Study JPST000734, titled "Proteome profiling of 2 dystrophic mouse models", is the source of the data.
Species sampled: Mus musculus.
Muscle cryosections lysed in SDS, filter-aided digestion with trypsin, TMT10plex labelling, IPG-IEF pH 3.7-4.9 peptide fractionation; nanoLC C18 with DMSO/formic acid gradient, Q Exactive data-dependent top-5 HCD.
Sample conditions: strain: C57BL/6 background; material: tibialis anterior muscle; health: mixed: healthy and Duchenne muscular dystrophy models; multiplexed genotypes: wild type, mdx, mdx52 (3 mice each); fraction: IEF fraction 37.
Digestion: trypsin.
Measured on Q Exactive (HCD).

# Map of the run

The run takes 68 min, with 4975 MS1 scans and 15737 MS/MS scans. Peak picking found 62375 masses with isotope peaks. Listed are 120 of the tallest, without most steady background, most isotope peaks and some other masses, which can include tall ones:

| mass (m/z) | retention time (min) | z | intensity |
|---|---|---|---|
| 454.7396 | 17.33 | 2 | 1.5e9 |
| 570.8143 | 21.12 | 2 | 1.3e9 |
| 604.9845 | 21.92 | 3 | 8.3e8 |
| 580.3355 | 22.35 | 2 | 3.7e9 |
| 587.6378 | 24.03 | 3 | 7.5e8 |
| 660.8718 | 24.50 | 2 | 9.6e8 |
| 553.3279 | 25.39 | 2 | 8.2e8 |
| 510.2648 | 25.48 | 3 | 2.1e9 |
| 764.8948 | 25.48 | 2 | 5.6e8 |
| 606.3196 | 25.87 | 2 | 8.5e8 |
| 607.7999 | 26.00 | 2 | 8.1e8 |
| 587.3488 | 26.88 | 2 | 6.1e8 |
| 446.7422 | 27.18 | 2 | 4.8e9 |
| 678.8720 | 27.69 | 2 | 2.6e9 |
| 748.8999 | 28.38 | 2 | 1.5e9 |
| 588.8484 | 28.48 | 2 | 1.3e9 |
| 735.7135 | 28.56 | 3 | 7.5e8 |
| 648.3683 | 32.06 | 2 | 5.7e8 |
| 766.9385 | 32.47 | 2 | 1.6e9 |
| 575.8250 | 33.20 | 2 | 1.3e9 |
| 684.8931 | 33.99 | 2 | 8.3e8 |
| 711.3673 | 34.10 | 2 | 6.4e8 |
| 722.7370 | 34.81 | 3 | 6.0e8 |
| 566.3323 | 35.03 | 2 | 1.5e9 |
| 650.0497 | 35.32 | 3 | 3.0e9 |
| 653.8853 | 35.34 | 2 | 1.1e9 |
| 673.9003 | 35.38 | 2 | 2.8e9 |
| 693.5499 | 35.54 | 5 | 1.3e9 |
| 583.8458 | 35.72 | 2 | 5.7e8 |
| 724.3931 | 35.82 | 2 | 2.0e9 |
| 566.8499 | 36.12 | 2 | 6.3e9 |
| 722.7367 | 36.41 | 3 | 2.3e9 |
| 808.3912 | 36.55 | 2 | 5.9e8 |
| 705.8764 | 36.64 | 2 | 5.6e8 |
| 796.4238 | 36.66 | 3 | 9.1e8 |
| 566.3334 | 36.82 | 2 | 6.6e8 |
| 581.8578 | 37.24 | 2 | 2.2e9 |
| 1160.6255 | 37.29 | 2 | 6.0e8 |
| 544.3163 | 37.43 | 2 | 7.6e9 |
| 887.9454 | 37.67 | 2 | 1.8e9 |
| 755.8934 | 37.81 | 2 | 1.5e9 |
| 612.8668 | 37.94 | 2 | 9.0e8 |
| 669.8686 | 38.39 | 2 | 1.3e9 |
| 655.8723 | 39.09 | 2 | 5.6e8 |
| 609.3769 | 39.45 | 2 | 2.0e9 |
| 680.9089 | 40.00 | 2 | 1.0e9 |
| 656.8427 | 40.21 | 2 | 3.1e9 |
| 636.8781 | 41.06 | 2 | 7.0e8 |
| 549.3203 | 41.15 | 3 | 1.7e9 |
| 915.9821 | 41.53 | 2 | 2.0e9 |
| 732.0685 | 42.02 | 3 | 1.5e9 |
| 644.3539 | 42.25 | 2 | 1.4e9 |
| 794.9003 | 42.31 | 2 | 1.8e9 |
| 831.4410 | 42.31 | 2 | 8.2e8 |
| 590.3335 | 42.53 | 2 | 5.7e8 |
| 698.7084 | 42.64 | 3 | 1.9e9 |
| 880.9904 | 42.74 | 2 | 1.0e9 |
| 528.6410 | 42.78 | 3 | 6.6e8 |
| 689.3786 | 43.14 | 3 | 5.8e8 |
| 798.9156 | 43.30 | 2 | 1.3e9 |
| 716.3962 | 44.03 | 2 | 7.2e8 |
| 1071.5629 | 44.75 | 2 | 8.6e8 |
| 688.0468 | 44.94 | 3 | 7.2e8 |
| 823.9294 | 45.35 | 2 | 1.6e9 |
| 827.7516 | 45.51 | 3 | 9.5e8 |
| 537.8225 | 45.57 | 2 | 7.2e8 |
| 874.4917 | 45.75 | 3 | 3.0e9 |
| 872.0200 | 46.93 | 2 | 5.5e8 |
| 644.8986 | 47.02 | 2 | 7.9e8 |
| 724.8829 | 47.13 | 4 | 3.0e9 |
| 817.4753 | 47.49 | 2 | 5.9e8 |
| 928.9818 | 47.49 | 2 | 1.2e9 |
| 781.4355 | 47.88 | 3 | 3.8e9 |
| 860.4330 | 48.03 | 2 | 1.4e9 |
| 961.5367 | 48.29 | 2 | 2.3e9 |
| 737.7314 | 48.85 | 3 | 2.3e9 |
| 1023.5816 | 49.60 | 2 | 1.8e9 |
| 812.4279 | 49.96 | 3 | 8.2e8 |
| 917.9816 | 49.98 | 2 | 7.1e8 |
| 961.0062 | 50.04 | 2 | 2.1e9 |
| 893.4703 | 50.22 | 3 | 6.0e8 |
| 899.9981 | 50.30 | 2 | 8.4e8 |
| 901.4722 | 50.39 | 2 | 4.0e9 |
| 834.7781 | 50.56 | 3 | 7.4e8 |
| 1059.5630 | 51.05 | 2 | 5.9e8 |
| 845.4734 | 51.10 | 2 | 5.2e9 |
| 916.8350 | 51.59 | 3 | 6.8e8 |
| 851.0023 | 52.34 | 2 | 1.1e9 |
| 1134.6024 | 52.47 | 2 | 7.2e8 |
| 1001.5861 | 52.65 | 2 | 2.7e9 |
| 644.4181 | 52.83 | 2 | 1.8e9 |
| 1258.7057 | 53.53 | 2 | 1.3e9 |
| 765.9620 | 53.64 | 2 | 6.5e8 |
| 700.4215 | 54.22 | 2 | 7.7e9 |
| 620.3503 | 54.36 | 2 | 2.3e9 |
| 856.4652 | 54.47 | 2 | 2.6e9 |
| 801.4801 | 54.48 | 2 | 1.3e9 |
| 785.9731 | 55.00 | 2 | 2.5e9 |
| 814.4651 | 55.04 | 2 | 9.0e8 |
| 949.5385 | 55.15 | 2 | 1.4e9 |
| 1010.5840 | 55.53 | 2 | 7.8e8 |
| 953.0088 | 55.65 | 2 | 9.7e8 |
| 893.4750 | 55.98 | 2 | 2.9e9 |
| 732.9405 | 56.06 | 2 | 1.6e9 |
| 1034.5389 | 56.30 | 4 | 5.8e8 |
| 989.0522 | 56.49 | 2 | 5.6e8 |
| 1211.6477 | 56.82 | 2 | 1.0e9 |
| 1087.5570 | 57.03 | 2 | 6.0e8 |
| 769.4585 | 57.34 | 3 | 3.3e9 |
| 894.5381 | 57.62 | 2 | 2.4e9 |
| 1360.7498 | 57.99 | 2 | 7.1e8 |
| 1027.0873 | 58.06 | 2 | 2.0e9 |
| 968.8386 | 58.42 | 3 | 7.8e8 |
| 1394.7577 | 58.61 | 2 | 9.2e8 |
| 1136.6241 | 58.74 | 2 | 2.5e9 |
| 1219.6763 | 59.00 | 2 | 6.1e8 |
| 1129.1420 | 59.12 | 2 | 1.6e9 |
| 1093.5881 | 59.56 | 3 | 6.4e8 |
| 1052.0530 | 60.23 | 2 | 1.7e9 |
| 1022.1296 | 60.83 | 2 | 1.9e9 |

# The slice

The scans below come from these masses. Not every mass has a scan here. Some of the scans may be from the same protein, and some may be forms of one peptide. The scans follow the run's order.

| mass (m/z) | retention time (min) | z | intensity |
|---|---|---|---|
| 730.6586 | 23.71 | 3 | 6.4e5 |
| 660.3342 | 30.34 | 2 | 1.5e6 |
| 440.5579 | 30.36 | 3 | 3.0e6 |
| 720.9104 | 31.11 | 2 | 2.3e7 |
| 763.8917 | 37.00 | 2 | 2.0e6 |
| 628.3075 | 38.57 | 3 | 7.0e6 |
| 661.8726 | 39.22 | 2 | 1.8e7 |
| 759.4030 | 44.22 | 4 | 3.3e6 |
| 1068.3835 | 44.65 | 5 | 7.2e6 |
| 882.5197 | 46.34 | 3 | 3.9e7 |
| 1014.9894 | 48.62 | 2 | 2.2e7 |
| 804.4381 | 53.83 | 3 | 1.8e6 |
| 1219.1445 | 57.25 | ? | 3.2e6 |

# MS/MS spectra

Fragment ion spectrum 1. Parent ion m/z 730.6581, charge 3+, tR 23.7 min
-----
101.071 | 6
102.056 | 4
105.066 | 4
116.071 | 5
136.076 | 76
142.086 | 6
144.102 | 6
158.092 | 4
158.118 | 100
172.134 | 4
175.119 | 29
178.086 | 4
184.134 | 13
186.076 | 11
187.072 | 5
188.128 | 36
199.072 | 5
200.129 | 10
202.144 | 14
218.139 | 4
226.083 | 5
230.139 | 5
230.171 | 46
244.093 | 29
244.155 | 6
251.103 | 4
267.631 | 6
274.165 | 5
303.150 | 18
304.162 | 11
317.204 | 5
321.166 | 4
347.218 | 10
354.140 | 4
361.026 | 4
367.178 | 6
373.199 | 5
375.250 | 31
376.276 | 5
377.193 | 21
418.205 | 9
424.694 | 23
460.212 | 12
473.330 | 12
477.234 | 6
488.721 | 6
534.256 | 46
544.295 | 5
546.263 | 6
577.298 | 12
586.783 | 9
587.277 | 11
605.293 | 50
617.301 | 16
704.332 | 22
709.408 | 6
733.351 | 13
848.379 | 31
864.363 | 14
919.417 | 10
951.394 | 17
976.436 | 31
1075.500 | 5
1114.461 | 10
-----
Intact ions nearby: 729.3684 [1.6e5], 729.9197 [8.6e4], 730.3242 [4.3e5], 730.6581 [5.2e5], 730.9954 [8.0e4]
Ions assigned: y1 +R = 175.12, y2 +E = 304.16, y3 +N = 418.21, y4 +Q = 546.26, y5 +A = 617.30, y6 +S = 704.33, y7 +C(+57.02) = 864.36, y8 +S = 951.39, y9 +Y = 1114.46, b1 +(+229.16)-S = 317.20, b2 +C(+57.02) = 477.23, b3 +G = 534.26, b4 +A = 605.29, b5 +Q = 733.35, b6 +D = 848.38, b7 +A = 919.42, b8 +G = 976.44, b9 +V = 1075.50, y1-NH3 = 158.09, b4-H2O = 587.28, a4 = 577.30, int DA = 187.07, int QD = 244.09, int YS = 251.10, imm(Q) = 101.07, imm(E) = 102.06, imm(Y) = 136.08, intact tag = 230.17
Proposed sequence: (+229.16)-SC(+57.02)GAQDAGVYSC(+57.02)SAQNER selected as M+1
Estimated probability: 99%
Protein: Striated muscle-specific serine/threonine-protein kinase (Speg, Q62407)

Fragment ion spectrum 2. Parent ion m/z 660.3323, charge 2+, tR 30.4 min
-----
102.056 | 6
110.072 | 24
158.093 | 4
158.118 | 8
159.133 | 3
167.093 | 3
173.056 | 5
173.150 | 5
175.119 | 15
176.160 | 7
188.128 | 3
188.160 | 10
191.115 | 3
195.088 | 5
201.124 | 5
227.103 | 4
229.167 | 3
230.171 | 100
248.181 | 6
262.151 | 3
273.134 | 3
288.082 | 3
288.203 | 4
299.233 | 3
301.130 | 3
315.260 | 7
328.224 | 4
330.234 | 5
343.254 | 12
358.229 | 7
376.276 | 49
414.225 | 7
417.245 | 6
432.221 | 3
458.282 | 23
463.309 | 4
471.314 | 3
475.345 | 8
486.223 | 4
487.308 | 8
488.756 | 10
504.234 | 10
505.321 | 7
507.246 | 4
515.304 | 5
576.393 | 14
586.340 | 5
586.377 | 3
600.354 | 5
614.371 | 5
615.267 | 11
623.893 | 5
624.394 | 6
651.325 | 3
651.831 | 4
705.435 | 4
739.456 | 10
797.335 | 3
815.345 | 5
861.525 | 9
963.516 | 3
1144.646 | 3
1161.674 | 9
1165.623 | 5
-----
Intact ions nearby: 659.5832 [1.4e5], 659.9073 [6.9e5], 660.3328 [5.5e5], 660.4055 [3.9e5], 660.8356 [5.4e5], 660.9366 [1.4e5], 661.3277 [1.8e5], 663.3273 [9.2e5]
Ions assigned: y1 +K(+229.16) = 376.28, y2 +E = 505.32, b3 +(+229.16)-AFE(+37.95) = 615.27, b5 +EA = 815.35, y2-H2O = 487.31, b5-H2O = 797.34, p-H2O²⁺ = 651.33, p-NH3²⁺ = 651.83, imm(E) = 102.06, intact tag = 230.17
Proposed sequence: (+229.16)-AFEEAEK(+229.16) + a calcium ion in place of two protons (+37.947 Da) (site open)
Estimated probability: 90%
Protein: Transitional endoplasmic reticulum ATPase (Vcp, Q01853)

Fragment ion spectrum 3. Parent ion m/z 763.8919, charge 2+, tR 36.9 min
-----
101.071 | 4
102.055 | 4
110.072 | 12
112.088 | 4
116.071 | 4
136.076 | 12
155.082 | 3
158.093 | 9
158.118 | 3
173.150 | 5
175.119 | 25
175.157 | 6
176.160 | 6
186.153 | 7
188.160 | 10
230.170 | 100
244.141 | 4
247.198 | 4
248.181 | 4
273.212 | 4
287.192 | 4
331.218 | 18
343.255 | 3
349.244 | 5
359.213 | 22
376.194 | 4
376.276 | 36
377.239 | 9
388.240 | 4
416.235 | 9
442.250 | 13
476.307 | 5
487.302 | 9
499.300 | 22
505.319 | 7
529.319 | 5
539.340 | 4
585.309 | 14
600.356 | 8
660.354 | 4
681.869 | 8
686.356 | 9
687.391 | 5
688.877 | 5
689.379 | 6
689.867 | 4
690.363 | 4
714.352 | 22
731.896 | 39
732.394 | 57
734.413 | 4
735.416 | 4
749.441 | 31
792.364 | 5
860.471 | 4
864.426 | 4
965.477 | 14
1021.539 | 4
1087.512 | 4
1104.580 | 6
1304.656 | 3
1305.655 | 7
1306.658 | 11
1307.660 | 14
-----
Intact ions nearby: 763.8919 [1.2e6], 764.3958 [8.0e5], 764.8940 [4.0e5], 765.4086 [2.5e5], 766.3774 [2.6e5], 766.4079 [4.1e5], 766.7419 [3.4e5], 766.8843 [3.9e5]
Ions assigned: y1 +K(+229.16) = 376.28, y2 +E = 505.32, y4 +PF = 749.44, y6 +E(+14.02)E = 1021.54, b1 +(+229.16)-E = 359.21, y5-H2O = 860.47, y7-CH4SO = 1104.58, b2-CH4SO = 442.25, b3-CH4SO = 585.31, b4-CH4SO = 714.35, b7-CH4SO = 1087.51, a1 = 331.22, p-CH4SO²⁺ = 731.90, imm(E) = 102.06, intact tag = 230.17, p-CH4SO²⁺ M+1 = 732.39
Proposed sequence: (+229.16)-EM(+15.99)E(+14.02)EPFEK(+229.16)
Estimated probability: 85%
Not ruled out: (+229.16)-EM(+15.99)EE(+14.02)PFEK(+229.16) - 5%
The fragments leave the site open.
Protein: Adenylosuccinate lyase (Adsl, P54822)

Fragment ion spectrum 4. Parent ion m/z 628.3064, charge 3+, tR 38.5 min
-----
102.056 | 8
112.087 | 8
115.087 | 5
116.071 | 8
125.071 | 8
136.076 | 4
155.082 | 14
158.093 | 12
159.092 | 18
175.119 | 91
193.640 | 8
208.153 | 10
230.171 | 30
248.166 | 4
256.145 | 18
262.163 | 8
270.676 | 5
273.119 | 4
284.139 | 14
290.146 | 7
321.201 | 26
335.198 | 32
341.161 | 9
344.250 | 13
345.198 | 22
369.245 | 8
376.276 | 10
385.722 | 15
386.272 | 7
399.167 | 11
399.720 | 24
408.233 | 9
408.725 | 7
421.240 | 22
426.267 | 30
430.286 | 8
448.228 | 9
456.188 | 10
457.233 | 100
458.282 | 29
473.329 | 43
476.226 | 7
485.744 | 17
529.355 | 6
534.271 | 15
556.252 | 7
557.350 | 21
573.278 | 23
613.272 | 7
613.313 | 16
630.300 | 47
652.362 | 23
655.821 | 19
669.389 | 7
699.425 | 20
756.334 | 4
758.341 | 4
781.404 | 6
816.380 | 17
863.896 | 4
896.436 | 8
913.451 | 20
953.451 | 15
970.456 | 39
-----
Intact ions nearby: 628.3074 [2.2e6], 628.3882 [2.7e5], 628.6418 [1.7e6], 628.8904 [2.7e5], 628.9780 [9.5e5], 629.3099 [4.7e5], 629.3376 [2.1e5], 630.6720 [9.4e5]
Ions assigned: y1 +R = 175.12, y2 +D = 290.15, y3 +W = 476.23, y4 +P = 573.28, y5 +G = 630.30, y6 +W = 816.38, y8 +GP = 970.46, b1 +(+229.16)-R = 386.27, b1²⁺ = 193.64, b3²⁺ +GP = 270.68, b4 +E = 669.39, b4²⁺ = 335.20, b5²⁺ +E = 399.72, b6 +D = 913.45, b6²⁺ = 457.23, b7²⁺ +G = 485.74, b8²⁺ +P = 534.27, b10²⁺ +WG = 655.82, y1-NH3 = 158.09, y2-NH3 = 273.12, y4-NH3 = 556.25, y5-NH3 = 613.27, b2-NH3 = 426.27, b3-NH3²⁺ = 262.16, b4-NH3 = 652.36, b5-NH3 = 781.40, b6-NH3 = 896.44, b6-H2O²⁺ = 448.23, b7-NH3 = 953.45, int GP = 155.08, int PW-CO = 256.15, int PW = 284.14, int GPW = 341.16, int PWD = 399.17, int DGPW = 456.19, imm(E) = 102.06, imm(R-NH3) = 112.09, imm(W) = 159.09, intact tag = 230.17
Proposed sequence: (+229.16)-RGPEEDGPWGPWDR
Estimated probability: 99%
Protein: Striated muscle-specific serine/threonine-protein kinase (Speg, Q62407)

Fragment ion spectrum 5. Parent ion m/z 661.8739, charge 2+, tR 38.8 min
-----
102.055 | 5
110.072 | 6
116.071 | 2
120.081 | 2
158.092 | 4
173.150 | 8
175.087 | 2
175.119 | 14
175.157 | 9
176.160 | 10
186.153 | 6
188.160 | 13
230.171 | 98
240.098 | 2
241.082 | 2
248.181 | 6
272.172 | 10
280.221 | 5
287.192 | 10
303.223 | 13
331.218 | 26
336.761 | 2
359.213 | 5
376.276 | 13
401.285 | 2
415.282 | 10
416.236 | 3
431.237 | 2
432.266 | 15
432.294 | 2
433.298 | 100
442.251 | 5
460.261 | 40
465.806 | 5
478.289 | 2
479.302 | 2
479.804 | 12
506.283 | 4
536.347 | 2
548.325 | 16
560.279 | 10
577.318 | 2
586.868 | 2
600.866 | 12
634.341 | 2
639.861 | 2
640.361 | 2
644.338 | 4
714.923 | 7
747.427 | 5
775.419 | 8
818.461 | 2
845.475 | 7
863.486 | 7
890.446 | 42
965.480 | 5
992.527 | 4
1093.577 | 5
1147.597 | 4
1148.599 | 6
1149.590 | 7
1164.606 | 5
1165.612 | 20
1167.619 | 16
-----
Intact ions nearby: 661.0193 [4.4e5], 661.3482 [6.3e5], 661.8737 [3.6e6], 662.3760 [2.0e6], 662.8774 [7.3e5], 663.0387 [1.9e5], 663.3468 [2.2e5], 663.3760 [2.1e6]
Ions assigned: y1 +K(+229.16) = 376.28, y2 +G = 433.30, y3 +D = 548.33, y5 +W(+15.99)L = 863.49, y6 +E = 992.53, b1 +(+229.16)-T = 331.22, b2 +E = 460.26, b4 +W(+15.99)L = 775.42, b5 +D = 890.45, y5-H2O = 845.48, b2-H2O = 442.25, a1 = 303.22, a2 = 432.27, a3 = 634.34, a4 = 747.43, imm(E) = 102.06, intact tag = 230.17
Proposed sequence: (+229.16)-TEW(+15.99)LDGK(+229.16)
Estimated probability: 65%
Protein: Peptidyl-prolyl cis-trans isomerase A (Ppia, P17742), if the peptide is right

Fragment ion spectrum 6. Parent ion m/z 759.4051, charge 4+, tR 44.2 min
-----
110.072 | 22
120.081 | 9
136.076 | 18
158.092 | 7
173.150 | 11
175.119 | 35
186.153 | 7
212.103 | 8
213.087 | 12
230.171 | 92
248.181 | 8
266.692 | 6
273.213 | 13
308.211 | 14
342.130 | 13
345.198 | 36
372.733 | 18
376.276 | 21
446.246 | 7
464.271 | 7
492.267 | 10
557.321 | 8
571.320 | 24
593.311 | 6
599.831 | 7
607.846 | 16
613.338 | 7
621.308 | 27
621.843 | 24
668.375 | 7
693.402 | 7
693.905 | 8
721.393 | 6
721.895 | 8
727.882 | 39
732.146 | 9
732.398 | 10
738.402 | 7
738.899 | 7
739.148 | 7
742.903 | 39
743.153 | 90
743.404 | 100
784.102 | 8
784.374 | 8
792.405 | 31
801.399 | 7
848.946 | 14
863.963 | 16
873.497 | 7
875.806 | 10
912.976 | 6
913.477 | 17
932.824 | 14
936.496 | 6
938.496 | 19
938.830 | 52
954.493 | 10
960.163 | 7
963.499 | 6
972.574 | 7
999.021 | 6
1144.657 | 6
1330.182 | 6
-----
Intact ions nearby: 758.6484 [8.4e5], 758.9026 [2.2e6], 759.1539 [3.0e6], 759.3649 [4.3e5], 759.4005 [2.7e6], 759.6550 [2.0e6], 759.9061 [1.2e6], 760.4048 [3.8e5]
Ions assigned: y1 +R = 175.12, y2²⁺ +K(+229.16) = 266.69, y9³⁺ = 446.25, b1 +(+229.16)-D = 345.20, b2 +F = 492.27, b3 +E = 621.31, b4 +Y = 784.37, b5²⁺ +K(+229.16) = 571.32, b6²⁺ +T = 621.84, b8²⁺ +PD = 727.88, b9²⁺ +E = 792.41, b10²⁺ +L = 848.95, b11²⁺ +Q = 912.98, b12²⁺ +T = 963.50, b13²⁺ +A = 999.02, y1-NH3 = 158.09, y5-CH4SO = 873.50, y6-CH4SO = 972.57, y8-CH4SO = 1144.66, b12-H2O²⁺ = 954.49, a2 = 464.27, a3 = 593.31, p-CH4SO⁴⁺ = 742.90, int PDE = 342.13, imm(F) = 120.08, imm(Y) = 136.08, intact tag = 230.17, p-CH4SO⁴⁺ M+1 = 743.15, p-CH4SO⁴⁺ M+2 = 743.40, b11²⁺ M+1 = 913.48
Proposed sequence: (+229.16)-DFEYK(+229.16)TPDELQTAVEEM(+15.99)K(+229.16)R selected as M+2
Estimated probability: 99%
Protein: Dystrophin (Dmd, P11531)

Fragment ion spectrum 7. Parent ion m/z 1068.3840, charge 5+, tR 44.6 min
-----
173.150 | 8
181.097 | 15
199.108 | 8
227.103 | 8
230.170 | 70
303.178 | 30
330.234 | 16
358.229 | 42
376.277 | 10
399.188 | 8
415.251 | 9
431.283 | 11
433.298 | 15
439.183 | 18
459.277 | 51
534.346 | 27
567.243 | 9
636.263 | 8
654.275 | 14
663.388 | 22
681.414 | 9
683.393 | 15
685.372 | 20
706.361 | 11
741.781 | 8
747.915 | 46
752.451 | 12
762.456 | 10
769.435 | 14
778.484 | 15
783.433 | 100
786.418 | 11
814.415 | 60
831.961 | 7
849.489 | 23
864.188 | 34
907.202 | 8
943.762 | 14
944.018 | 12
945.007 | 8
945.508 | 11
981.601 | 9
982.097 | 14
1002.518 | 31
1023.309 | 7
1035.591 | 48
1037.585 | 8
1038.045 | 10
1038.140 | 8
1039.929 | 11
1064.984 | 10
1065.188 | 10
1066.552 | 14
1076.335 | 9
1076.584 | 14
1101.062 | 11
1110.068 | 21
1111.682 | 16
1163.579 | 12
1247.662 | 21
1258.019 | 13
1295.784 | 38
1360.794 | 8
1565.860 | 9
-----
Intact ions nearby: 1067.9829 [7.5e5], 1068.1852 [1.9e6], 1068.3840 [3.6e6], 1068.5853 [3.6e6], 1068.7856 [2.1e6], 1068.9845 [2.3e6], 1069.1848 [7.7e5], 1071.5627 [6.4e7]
Ions assigned: y1 +K(+229.16) = 376.28, y2 +G = 433.30, y3 +T = 534.35, y4 +E = 663.39, y5 +V = 762.46, y6 +S = 849.49, y8 +SV = 1035.59, y10 +PD = 1247.66, y12²⁺ +K(+229.16)K(+229.16) = 981.60, y13²⁺ +L = 1038.14, y14²⁺ +F = 1111.68, y18²⁺ = 1295.78, y18³⁺ = 864.19, y19³⁺ +E = 907.20, y23³⁺ = 1039.93, b1 +(+229.16)-Q = 358.23, b2 +T = 459.28, b4 +PE = 685.37, b5 +E = 814.42, b8²⁺ +PPK(+229.16) = 683.39, b9²⁺ +E = 747.92, b10 +A = 1565.86, b10²⁺ = 783.43, b11²⁺ +P = 831.96, b13²⁺ +PE = 945.01, b14²⁺ +D = 1002.52, b15²⁺ +Q = 1066.55, b16²⁺ +S = 1110.07, b16-H2O²⁺ = 1101.06, a1 = 330.23, a2 = 431.28, a5 = 786.42, int TP-H2O = 181.10, int TP = 199.11, int PE = 227.10, int PTAE = 399.19, int PPED = 439.18, int PPEDQ = 567.24, int PPEDQS = 654.28, int EPPK(+229.16) = 681.41, int PPK(+229.16)EA = 752.45, intact tag = 230.17, b13²⁺ M+1 = 945.51, y12²⁺ M+1 = 982.10
Proposed sequence: (+229.16)-QTPEEPPK(+229.16)EAPPEDQSPTAEEPTGIFLK(+229.16)K(+229.16)PDSVSVETGK(+229.16) selected as M+2
Estimated probability: 99%
Protein: Myosin-binding protein C, fast-type (Mybpc2, Q5XKE0)

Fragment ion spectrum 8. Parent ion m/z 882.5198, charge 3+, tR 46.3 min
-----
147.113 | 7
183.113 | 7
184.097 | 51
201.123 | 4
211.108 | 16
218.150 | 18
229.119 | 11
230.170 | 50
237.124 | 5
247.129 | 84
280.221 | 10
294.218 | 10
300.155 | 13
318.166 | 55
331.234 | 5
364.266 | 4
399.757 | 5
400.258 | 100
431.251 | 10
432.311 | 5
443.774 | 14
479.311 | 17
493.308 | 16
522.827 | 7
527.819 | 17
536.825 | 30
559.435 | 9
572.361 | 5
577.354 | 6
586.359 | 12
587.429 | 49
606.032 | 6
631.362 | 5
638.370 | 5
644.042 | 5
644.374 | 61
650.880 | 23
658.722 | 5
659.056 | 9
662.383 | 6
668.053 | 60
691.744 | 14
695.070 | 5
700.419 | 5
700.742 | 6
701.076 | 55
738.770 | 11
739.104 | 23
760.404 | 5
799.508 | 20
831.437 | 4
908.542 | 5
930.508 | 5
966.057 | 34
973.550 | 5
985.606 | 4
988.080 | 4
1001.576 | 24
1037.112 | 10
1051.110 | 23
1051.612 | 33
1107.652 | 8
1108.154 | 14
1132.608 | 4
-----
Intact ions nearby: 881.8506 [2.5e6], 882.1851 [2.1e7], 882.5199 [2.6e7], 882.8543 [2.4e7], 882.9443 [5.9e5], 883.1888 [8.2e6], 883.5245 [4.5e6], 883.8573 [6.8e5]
Ions assigned: b1 +(+229.16)-K(+229.16) = 587.43, b1²⁺ = 294.22, b3 +PD = 799.51, b3²⁺ = 400.26, b4²⁺ +S = 443.77, b5 +V = 985.61, b5²⁺ = 493.31, b6²⁺ +S = 536.83, b7²⁺ +V = 586.36, b8²⁺ +E = 650.88, b6-H2O²⁺ = 527.82, b7-H2O²⁺ = 577.35, a1 = 559.44, intact tag = 230.17
Proposed sequence: (+229.16)-K(+229.16)PDSVSVETGK(+100.02)DAVILAK(+229.16) selected as M+1
Estimated probability: 35%
Protein: Myosin-binding protein C, fast-type (Mybpc2, Q5XKE0), if the peptide is right

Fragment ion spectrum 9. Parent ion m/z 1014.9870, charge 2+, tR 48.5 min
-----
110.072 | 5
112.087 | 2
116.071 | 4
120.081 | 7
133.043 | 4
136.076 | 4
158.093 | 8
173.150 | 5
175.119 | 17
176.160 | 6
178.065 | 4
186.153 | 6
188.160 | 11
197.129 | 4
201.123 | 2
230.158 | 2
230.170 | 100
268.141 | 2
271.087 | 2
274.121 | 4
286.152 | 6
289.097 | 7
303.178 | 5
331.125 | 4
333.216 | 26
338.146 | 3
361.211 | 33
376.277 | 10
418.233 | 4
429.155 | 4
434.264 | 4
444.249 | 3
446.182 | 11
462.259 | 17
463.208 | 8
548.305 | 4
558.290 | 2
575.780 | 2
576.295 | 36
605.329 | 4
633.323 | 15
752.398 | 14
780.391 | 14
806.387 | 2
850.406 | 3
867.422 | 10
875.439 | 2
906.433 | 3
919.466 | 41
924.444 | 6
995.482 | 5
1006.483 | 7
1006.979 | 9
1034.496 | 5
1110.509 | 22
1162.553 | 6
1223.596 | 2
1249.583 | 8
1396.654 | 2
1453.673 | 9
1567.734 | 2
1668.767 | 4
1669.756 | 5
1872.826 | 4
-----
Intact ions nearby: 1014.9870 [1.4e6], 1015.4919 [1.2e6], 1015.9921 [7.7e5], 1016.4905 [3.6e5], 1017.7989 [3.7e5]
Ions assigned: y1 +R = 175.12, y2 +Q = 303.18, y3 +C(+57.02) = 463.21, y6 +TEI = 806.39, y7 +L = 919.47, y8 +D = 1034.50, y10 +GA = 1162.55, y11 +S = 1249.58, y12 +F = 1396.65, y15 +TNG = 1668.77, b1 +(+229.16)-M = 361.21, b2 +T = 462.26, b3 +N = 576.30, b4 +G = 633.32, b5 +F = 780.39, b6 +S = 867.42, b7 +G = 924.44, b8 +A = 995.48, b9 +D = 1110.51, b10 +L = 1223.60, b12 +TE = 1453.67, y1-NH3 = 158.09, y2-NH3 = 286.15, y3-NH3 = 446.18, b2-H2O = 444.25, b3-H2O = 558.29, b7-H2O = 906.43, a1 = 333.22, a2 = 434.26, a3 = 548.31, a4 = 605.33, a5 = 752.40, p-NH3²⁺ = 1006.48, int IC(+57.02) = 274.12, int C(+57.02)Q = 289.10, int SGAD = 331.13, imm(R-NH3) = 112.09, imm(F) = 120.08, imm(C(cam)) = 133.04, intact tag = 230.17, p-NH3²⁺ M+1 = 1006.98, y15 M+1 = 1669.76
Proposed sequence: (+229.16)-MTNGFSGADLTEIC(+57.02)QR
Estimated probability: 99%
Protein: Transitional endoplasmic reticulum ATPase (Vcp, Q01853)

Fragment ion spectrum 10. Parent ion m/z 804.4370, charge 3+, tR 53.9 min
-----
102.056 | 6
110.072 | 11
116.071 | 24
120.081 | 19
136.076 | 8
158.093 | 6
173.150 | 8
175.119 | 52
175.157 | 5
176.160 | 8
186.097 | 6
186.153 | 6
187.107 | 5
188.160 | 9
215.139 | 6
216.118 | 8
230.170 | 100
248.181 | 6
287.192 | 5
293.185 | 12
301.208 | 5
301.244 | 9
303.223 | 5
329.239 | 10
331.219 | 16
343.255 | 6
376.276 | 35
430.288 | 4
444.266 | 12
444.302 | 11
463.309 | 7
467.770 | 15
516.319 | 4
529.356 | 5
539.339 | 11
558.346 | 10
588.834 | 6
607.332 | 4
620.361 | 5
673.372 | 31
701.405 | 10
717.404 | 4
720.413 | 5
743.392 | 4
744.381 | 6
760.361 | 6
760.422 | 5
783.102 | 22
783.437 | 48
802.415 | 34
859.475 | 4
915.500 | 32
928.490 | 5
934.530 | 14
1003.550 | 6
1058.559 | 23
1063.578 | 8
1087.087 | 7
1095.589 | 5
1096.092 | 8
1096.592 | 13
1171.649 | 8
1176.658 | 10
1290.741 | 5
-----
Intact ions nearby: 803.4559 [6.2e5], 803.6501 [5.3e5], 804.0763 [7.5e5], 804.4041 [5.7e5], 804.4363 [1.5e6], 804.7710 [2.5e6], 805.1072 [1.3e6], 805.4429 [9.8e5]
Ions assigned: y1 +R = 175.12, b1 +(+229.16)-T = 331.22, b2 +L = 444.30, b3 +N = 558.35, b4 +D = 673.37, b5 +E = 802.42, b6 +L = 915.50, b7 +E(+14.02) = 1058.56, b8 +I = 1171.65, y1-NH3 = 158.09, y6-CH4SO = 934.53, y7-CH4SO = 1063.58, y8-CH4SO = 1176.66, a1 = 303.22, p-CH4SO³⁺ = 783.10, int K(+229.16)FD = 620.36, imm(E) = 102.06, imm(F) = 120.08, intact tag = 230.17, p-CH4SO³⁺ M+1 = 783.44
Proposed sequence: (+229.16)-TLNDELE(+14.02)IIEGM(+15.99)K(+229.16)FDR
Estimated probability: 90%
Protein: 60 kDa heat shock protein, mitochondrial (Hspd1, P63038)

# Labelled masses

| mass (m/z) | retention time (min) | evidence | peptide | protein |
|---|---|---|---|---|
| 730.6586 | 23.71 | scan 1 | (+229.16)-SC(+57.02)GAQDAGVYSC(+57.02)SAQNER selected as M+1 | Speg |
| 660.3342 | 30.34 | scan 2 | (+229.16)-AFEEAEK(+229.16) and a calcium ion in place of two protons (+37.947 Da), position not fixed by the fragments | Vcp |
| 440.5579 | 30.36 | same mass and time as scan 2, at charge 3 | (+229.16)-AFEEAEK(+229.16) with a calcium ion in place of two protons (+37.947 Da) (unlocalised) | Vcp |
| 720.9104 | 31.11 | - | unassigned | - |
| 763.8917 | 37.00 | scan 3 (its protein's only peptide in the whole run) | (+229.16)-EM(+15.99)E(+14.02)EPFEK(+229.16) (site uncertain) | Adsl (rests on one peptide) |
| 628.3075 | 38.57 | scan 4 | (+229.16)-RGPEEDGPWGPWDR | Speg |
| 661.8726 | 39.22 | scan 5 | (+229.16)-TEW(+15.99)LDGK(+229.16) (uncertain) | Ppia, if the peptide is right |
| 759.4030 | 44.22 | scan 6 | (+229.16)-DFEYK(+229.16)TPDELQTAVEEM(+15.99)K(+229.16)R selected as M+2 | Dmd |
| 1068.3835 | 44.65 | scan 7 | (+229.16)-QTPEEPPK(+229.16)EAPPEDQSPTAEEPTGIFLK(+229.16)K(+229.16)PDSVSVETGK(+229.16) selected as M+2 | Mybpc2 |
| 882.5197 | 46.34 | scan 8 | (+229.16)-K(+229.16)PDSVSVETGK(+100.02)DAVILAK(+229.16) selected as M+1 (only a guess) | Mybpc2, if the peptide is right |
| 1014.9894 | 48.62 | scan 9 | (+229.16)-MTNGFSGADLTEIC(+57.02)QR | Vcp |
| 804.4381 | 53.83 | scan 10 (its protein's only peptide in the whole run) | (+229.16)-TLNDELE(+14.02)IIEGM(+15.99)K(+229.16)FDR | Hspd1 (rests on one peptide) |
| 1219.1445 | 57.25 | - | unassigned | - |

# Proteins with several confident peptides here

- Scans 1 and 4: 2 peptides of Striated muscle-specific serine/threonine-protein kinase (Speg, Q62407). These scans cover residues 99-116 and 677-690 of its 3262 residues.
- Scans 2 and 9: 2 peptides of Transitional endoplasmic reticulum ATPase (Vcp, Q01853). These scans cover residues 289-295 and 678-693 of its 806 residues.